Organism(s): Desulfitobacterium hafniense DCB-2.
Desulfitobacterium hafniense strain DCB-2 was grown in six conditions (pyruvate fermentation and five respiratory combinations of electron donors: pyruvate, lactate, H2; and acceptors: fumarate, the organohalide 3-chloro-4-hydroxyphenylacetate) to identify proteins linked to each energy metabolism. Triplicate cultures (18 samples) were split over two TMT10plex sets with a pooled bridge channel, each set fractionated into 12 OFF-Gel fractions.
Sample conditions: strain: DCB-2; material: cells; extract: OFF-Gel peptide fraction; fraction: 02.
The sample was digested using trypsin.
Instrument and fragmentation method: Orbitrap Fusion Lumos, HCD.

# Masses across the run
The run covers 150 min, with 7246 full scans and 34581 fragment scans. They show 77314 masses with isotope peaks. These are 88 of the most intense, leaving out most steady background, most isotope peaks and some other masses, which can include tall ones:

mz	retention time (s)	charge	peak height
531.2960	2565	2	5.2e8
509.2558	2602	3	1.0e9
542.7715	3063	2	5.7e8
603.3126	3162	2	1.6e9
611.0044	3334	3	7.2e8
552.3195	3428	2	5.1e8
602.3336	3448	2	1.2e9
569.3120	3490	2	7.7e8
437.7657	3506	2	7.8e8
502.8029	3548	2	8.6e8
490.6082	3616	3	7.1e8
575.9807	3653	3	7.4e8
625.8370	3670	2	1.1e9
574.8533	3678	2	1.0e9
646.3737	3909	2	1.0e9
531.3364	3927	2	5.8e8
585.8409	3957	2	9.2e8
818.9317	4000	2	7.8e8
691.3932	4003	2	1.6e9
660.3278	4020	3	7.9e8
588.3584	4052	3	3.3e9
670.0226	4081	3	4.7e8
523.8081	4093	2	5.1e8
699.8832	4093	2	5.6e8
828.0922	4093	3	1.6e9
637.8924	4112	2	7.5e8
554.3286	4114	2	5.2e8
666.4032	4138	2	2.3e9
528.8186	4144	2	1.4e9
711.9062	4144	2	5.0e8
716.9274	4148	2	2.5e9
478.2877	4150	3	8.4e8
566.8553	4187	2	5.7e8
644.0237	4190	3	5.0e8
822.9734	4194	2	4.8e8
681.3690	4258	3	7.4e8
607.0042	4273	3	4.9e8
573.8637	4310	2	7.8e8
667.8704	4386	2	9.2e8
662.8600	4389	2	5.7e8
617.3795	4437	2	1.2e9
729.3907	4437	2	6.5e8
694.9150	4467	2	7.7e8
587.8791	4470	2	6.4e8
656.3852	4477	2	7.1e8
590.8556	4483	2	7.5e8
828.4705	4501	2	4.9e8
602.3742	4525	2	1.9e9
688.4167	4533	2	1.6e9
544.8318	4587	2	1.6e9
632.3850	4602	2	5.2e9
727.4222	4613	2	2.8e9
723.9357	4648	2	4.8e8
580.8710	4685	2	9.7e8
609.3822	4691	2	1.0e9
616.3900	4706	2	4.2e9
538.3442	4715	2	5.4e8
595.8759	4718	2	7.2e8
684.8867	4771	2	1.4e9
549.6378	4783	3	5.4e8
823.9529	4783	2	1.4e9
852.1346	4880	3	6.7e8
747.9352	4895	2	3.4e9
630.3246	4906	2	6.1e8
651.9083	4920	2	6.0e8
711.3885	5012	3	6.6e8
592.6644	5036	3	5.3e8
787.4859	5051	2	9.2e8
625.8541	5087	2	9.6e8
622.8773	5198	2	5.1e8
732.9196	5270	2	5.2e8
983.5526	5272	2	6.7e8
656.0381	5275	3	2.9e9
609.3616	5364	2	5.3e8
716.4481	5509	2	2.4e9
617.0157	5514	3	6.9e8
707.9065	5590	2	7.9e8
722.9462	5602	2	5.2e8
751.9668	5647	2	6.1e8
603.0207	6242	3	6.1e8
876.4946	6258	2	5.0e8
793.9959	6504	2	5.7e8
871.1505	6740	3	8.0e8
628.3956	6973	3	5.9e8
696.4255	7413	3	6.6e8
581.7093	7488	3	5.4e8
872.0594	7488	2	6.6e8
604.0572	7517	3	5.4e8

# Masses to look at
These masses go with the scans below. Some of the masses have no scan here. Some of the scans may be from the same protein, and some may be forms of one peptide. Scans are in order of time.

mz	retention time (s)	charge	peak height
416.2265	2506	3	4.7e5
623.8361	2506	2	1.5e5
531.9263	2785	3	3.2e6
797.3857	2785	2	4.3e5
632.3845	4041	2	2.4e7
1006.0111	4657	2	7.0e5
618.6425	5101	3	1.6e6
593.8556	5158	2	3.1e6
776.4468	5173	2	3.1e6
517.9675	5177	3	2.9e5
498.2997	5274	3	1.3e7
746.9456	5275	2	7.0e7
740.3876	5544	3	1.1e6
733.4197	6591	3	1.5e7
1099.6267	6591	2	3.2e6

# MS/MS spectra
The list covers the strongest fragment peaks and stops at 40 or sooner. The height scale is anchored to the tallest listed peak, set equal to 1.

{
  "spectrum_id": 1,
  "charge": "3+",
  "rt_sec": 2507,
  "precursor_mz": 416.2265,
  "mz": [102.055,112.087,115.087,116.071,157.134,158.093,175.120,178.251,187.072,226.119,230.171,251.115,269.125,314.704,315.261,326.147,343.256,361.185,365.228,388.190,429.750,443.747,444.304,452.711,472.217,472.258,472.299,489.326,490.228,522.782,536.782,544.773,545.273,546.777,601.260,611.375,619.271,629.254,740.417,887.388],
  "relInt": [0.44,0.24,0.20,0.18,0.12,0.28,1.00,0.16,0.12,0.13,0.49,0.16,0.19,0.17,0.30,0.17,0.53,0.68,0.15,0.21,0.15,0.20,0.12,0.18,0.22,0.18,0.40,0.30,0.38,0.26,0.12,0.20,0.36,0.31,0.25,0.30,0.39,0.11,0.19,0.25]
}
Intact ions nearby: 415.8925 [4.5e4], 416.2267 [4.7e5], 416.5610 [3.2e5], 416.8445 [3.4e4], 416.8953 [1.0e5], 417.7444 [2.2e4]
Peptide call: [TMT6plex]-IEREEGER (99%)
Fragment matches: 102.055 (imm. E); 112.087 (imm. R-NH3); 158.093 (y1-NH3); 175.120 (y1); 187.072 (internal-EG); 230.171 (intact tag); 314.704 (b3++); 315.261 (a1); 343.256 (b1); 361.185 (y3); 388.190 (y6++); 443.747 (b5++); 444.304 (a2); 452.711 (y7++); 472.217 (y4-H2O); 472.258 (b6++); 472.299 (b2); 490.228 (y4); 536.782 (b7++); 601.260 (y5-H2O); 611.375 (b3-NH3); 619.271 (y5); 740.417 (b4-NH3); 887.388 (y7-NH3)

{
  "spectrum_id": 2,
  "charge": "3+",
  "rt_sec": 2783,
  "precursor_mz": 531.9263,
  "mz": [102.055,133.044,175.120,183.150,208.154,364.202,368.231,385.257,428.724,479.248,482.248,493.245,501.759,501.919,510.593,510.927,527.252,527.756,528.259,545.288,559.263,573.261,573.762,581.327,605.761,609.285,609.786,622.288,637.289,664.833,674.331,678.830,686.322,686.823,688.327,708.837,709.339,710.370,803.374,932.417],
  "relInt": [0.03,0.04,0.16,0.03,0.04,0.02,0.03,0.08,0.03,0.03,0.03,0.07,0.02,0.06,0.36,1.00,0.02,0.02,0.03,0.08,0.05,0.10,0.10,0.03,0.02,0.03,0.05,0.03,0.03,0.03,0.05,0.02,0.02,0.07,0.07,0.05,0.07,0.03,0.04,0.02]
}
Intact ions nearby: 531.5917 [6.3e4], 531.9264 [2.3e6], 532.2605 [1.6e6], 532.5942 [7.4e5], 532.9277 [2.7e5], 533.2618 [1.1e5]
Peptide call: [TMT6plex]-M[Oxidation]REEEEC[Carbamidomethyl]PIR (99%)
Fragment matches: 102.055 (imm. E); 133.044 (imm. C(cam)); 175.120 (y1); 368.231 (y3-NH3); 385.257 (y3); 510.593 (precursor-CH4SO+++); 528.259 (y4-NH3); 545.288 (y4); 609.285 (y9++); 674.331 (y5); 803.374 (y6); 932.417 (y7)

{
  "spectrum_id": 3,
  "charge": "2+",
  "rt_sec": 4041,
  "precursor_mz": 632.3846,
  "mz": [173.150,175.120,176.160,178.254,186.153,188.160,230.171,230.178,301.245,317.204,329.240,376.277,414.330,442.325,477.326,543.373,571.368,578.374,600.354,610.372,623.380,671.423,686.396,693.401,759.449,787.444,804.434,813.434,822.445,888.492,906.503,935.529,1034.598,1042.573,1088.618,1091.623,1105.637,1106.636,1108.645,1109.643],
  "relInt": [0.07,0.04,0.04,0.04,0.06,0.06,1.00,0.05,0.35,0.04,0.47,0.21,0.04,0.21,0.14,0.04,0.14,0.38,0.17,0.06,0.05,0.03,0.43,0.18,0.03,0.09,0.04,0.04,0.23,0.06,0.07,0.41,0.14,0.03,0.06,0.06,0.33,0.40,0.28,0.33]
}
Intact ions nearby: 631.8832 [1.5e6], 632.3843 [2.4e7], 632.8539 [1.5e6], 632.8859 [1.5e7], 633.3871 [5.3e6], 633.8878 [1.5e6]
Peptide call: [TMT6plex]-VIEDTTK[TMT6plex] (99%)
Fragment matches: 230.171 (intact tag); 301.245 (a1); 329.240 (b1); 376.277 (y1); 414.330 (a2); 442.325 (b2); 477.326 (y2); 543.373 (a3); 571.368 (b3); 578.374 (y3); 623.380 (precursor-H2O++); 686.396 (b4); 693.401 (y4); 759.449 (a5); 787.444 (b5); 804.434 (y5-H2O); 822.445 (y5); 888.492 (b6); 935.529 (y6)

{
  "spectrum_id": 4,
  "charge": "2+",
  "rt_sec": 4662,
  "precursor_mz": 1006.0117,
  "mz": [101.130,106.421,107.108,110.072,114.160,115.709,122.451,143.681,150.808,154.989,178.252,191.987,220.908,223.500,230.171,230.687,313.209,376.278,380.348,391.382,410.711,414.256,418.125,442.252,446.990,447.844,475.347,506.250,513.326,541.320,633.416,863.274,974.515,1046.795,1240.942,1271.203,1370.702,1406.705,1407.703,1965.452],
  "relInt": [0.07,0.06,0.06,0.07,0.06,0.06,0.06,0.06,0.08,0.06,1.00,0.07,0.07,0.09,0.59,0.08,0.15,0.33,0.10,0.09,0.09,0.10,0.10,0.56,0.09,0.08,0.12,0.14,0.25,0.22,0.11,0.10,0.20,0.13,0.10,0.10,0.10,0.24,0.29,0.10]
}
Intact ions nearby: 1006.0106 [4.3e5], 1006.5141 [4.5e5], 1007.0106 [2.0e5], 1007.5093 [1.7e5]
Peptide call: [TMT6plex]-M[Oxidation]EVPC[Carbamidomethyl]C[Carbamidomethyl]GGLESAVK[TMT6plex] (85%) / other (15%)
Fragment matches: 230.171 (intact tag); 376.278 (y1); 442.252 (b2-CH4SO); 475.347 (y2); 506.250 (b2); 541.320 (b3-CH4SO); 633.416 (y4); 1406.705 (y11); 1407.703 (y11 M+1)

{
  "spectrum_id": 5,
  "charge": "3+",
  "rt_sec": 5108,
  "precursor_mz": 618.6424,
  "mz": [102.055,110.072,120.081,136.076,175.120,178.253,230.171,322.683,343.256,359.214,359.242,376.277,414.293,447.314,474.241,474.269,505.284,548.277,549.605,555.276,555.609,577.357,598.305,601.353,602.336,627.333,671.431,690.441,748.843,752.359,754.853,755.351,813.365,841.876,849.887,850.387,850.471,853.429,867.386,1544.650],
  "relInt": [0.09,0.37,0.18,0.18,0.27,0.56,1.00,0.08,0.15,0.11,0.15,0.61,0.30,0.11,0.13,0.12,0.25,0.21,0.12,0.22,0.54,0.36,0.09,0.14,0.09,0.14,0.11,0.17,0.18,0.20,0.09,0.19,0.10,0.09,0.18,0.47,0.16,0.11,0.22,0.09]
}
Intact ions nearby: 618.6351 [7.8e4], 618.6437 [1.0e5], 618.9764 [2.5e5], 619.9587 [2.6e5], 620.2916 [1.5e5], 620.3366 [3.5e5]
Peptide call: [TMT6plex]-IAYLC[Carbamidomethyl]HDYDDALR (99%)
Fragment matches: 110.072 (imm. H); 136.076 (imm. Y); 175.120 (y1); 230.171 (intact tag); 343.256 (b1); 359.242 (y3); 414.293 (b2); 474.269 (y4); 577.357 (b3); 690.441 (b4); 752.359 (y6); 850.471 (b5); 867.386 (y7)

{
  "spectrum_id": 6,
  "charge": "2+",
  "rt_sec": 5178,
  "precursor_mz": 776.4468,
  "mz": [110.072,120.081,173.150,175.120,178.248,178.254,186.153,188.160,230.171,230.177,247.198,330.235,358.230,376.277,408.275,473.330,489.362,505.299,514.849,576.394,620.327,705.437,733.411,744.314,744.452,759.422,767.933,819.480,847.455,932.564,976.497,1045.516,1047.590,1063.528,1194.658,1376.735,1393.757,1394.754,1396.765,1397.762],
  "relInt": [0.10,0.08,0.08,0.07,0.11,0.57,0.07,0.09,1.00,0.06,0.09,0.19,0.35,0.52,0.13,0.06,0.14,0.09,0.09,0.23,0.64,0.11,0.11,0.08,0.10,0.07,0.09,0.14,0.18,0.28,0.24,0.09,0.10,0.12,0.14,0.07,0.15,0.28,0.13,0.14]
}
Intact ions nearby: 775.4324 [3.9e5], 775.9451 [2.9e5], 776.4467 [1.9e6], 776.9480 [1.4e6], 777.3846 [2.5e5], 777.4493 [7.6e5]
Peptide call: [TMT6plex]-QFDLNESIK[TMT6plex] (99%)
Fragment matches: 120.081 (imm. F); 230.171 (intact tag); 330.235 (a1); 358.230 (b1); 376.277 (y1); 489.362 (y2); 505.299 (b2); 576.394 (y3); 620.327 (b3); 705.437 (y4); 733.411 (b4); 767.933 (precursor-NH3++); 819.480 (y5); 847.455 (b5); 932.564 (y6); 976.497 (b6); 1045.516 (b7-H2O); 1047.590 (y7); 1063.528 (b7); 1194.658 (y8)

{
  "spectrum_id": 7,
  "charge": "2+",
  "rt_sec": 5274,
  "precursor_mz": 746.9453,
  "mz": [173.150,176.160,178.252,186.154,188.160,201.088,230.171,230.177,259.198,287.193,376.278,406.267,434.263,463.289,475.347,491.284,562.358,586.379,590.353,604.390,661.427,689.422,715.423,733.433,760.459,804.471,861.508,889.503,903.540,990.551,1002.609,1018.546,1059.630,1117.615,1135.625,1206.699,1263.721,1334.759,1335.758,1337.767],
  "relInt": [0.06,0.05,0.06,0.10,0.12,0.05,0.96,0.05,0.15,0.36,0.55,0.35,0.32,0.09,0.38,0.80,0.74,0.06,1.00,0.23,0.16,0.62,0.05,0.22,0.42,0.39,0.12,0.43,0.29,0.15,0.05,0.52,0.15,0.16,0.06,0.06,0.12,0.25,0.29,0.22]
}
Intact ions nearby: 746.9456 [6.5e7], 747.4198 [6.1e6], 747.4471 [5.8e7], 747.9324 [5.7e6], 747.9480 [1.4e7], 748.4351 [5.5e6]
Peptide call: [TMT6plex]-GFGVVAEEVK[TMT6plex] (99%)
Fragment matches: 201.088 (internal-AE); 230.171 (intact tag); 259.198 (a1); 287.193 (b1); 376.278 (y1); 406.267 (a2); 434.263 (b2); 463.289 (a3); 475.347 (y2); 491.284 (b3); 562.358 (a4); 586.379 (y3-H2O); 590.353 (b4); 604.390 (y3); 661.427 (a5); 689.422 (b5); 715.423 (y4-H2O); 733.433 (y4); 760.459 (b6); 804.471 (y5); 861.508 (a7); 889.503 (b7); 903.540 (y6); 990.551 (a8); 1002.609 (y7); 1018.546 (b8); 1059.630 (y8); 1117.615 (b9); 1206.699 (y9)

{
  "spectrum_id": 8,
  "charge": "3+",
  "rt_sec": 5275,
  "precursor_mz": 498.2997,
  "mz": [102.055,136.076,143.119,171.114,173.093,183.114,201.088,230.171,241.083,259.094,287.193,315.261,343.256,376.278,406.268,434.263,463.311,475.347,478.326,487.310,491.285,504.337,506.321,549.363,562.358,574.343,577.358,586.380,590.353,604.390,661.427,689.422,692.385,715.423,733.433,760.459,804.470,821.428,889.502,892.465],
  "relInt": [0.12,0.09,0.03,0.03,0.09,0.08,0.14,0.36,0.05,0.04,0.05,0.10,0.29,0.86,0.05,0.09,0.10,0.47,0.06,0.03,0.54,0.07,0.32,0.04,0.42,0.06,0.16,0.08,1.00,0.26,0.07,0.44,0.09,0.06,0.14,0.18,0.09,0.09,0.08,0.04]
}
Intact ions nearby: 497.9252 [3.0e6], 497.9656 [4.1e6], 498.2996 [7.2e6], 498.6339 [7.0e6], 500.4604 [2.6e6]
The same neutral mass as scan 7, in a different charge state and at about the same time. Shared peaks include that scan's b5, b6, b7, y1, y2, y3, y4 and y5.
Peptide call: [TMT6plex]-GFGVVAEEVK[TMT6plex] (99%)
Fragment matches: 102.055 (imm. E); 143.119 (internal-VA-CO); 171.114 (internal-VA); 173.093 (internal-AE-CO); 201.088 (internal-AE); 230.171 (intact tag); 241.083 (internal-EE-H2O); 259.094 (internal-EE); 287.193 (b1); 376.278 (y1); 406.268 (a2); 434.263 (b2); 475.347 (y2); 491.285 (b3); 562.358 (a4); 586.380 (y3-H2O); 590.353 (b4); 604.390 (y3); 661.427 (a5); 689.422 (b5); 715.423 (y4-H2O); 733.433 (y4); 760.459 (b6); 804.470 (y5); 889.502 (b7)

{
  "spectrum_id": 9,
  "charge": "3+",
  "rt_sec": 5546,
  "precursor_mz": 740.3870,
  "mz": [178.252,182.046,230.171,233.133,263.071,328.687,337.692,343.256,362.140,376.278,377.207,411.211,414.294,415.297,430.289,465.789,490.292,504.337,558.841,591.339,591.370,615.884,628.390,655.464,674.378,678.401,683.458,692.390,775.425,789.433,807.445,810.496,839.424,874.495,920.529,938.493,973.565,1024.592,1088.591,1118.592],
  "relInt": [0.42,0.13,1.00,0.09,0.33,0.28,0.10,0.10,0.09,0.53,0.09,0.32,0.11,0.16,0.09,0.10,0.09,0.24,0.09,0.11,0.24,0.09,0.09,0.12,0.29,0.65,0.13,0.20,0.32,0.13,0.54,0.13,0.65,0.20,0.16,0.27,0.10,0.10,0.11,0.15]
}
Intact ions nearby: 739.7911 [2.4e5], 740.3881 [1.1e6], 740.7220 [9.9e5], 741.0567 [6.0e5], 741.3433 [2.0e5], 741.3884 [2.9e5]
Peptide call: [TMT6plex]-M[Dioxidation]ITTMVVDM[Oxidation]IESSQK[TMT6plex] (65%) / [TMT6plex]-MITTM[Dioxidation]VVDM[Oxidation]IESSQK[TMT6plex] (20%)
Fragment matches, taking the likeliest candidate: 230.171 (intact tag); 362.140 (internal-VDM[Oxidation]); 376.278 (y1); 504.337 (y2); 591.370 (y3); 678.401 (y4); 789.433 (y5-H2O); 807.445 (y5); 839.424 (b5); 920.529 (y6); 938.493 (b6); 1118.592 (y8-CH4SO)

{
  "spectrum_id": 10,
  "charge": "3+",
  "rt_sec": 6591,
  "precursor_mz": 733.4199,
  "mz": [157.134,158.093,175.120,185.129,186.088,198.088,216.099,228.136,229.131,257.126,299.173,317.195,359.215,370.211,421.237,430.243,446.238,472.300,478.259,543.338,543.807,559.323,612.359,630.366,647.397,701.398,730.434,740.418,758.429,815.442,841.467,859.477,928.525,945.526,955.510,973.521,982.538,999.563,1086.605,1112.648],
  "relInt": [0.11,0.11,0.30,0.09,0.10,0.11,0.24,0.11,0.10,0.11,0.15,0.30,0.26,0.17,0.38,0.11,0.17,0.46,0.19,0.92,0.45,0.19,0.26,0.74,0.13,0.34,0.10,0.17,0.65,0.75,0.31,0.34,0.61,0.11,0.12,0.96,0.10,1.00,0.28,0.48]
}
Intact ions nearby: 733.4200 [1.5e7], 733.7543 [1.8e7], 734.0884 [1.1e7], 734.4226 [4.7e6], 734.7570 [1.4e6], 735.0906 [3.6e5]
Peptide call: [TMT6plex]-EIASQTNLLALNAAIEAAR (99%)
Fragment matches: 157.134 (internal-IA-CO); 158.093 (y1-NH3); 175.120 (y1); 185.129 (internal-IA); 186.088 (internal-NA); 198.088 (internal-SQ-H2O); 216.099 (internal-SQ); 228.136 (internal-NL); 229.131 (y2-NH3); 257.126 (internal-NAA); 299.173 (internal-ALN); 317.195 (y3); 359.215 (b1); 370.211 (internal-ALNA); 446.238 (y4); 472.300 (b2); 543.338 (b3); 559.323 (y5); 612.359 (b4-H2O); 630.366 (b4); 701.398 (y7); 730.434 (a5); 740.418 (b5-H2O); 758.429 (b5); 815.442 (y8); 841.467 (b6-H2O); 859.477 (b6); 928.525 (y9); 945.526 (a7); 955.510 (b7-H2O); 973.521 (b7); 982.538 (y10-NH3); 999.563 (y10); 1086.605 (b8); 1112.648 (y11)

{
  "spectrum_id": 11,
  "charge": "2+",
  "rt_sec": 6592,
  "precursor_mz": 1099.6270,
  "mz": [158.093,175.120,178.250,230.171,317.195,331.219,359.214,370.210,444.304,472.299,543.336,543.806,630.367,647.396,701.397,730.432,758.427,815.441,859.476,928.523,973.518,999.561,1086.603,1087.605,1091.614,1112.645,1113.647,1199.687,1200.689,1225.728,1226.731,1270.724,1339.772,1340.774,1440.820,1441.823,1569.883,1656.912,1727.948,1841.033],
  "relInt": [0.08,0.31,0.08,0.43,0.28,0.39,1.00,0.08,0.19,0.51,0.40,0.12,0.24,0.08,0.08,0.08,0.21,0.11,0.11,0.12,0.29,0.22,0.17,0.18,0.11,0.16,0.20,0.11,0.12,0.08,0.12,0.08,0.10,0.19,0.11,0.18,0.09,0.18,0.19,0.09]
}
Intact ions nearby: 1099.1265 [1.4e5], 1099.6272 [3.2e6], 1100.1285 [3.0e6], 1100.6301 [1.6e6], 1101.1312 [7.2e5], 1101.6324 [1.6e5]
Same neutral mass as scan 10, in a different charge state and at about the same time. Recurring here: that scan's b8, y1, y3, y7, y8, y9, y10 and y11.
Peptide call: [TMT6plex]-EIASQTNLLALNAAIEAAR (99%)
Fragment matches: 158.093 (y1-NH3); 175.120 (y1); 230.171 (intact tag); 317.195 (y3); 331.219 (a1); 359.214 (b1); 370.210 (internal-ALNA); 444.304 (a2); 472.299 (b2); 543.336 (b3); 630.367 (b4); 701.397 (y7); 730.432 (a5); 758.427 (b5); 815.441 (y8); 859.476 (b6); 928.523 (y9); 973.518 (b7); 999.561 (y10); 1086.603 (b8); 1087.605 (b8 M+1); 1112.645 (y11); 1113.647 (y11 M+1); 1199.687 (b9); 1200.689 (b9 M+1); 1225.728 (y12); 1270.724 (b10); 1339.772 (y13); 1440.820 (y14); 1441.823 (y14 M+1)

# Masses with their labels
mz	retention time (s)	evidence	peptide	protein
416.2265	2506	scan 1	[TMT6plex]-IEREEGER	Deoxyguanosinetriphosphate triphosphohydrolase (B8FTY4)
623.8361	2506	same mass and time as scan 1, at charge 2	[TMT6plex]-IEREEGER	Deoxyguanosinetriphosphate triphosphohydrolase (B8FTY4)
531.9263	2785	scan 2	[TMT6plex]-M[Oxidation]REEEEC[Carbamidomethyl]PIR	Deoxyguanosinetriphosphate triphosphohydrolase (B8FTY4)
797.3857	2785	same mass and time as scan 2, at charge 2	[TMT6plex]-M[Oxidation]REEEEC[Carbamidomethyl]PIR	Deoxyguanosinetriphosphate triphosphohydrolase (B8FTY4)
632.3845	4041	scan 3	[TMT6plex]-VIEDTTK[TMT6plex]	Methyl-accepting chemotaxis sensory transducer (B8FVJ6)
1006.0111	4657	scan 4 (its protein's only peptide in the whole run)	[TMT6plex]-M[Oxidation]EVPC[Carbamidomethyl]C[Carbamidomethyl]GGLESAVK[TMT6plex]	4Fe-4S ferredoxin iron-sulfur binding domain protein (B8FVV4) (rests on one peptide)
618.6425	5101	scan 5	[TMT6plex]-IAYLC[Carbamidomethyl]HDYDDALR	Deoxyguanosinetriphosphate triphosphohydrolase (B8FTY4)
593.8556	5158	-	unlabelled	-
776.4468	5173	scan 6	[TMT6plex]-QFDLNESIK[TMT6plex]	Methyl-accepting chemotaxis sensory transducer (B8FVJ6)
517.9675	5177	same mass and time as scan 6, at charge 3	[TMT6plex]-QFDLNESIK[TMT6plex]	Methyl-accepting chemotaxis sensory transducer (B8FVJ6)
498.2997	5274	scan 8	[TMT6plex]-GFGVVAEEVK[TMT6plex]	Methyl-accepting chemotaxis sensory transducer (B8FVJ6)
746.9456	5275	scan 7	[TMT6plex]-GFGVVAEEVK[TMT6plex]	Methyl-accepting chemotaxis sensory transducer (B8FVJ6)
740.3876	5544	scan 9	[TMT6plex]-M[Dioxidation]ITTMVVDM[Oxidation]IESSQK[TMT6plex] (site uncertain)	Deoxyguanosinetriphosphate triphosphohydrolase (B8FTY4)
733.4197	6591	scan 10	[TMT6plex]-EIASQTNLLALNAAIEAAR	Methyl-accepting chemotaxis sensory transducer (B8FVJ6)
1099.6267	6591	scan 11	[TMT6plex]-EIASQTNLLALNAAIEAAR	Methyl-accepting chemotaxis sensory transducer (B8FVJ6)

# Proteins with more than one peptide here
- Scans 1, 2, 5 and 9: 4 peptides of Deoxyguanosinetriphosphate triphosphohydrolase (Dhaf_4219, B8FTY4). These scans cover residues 9-16, 30-39, 183-195 and 219-233 of its 329 residues.
- Scans 3, 6, 7, 8, 10 and 11: 4 peptides of Methyl-accepting chemotaxis sensory transducer (Dhaf_4393, B8FVJ6). These scans cover residues 6-14, 277-295, 302-311 and 341-347 of its 415 residues.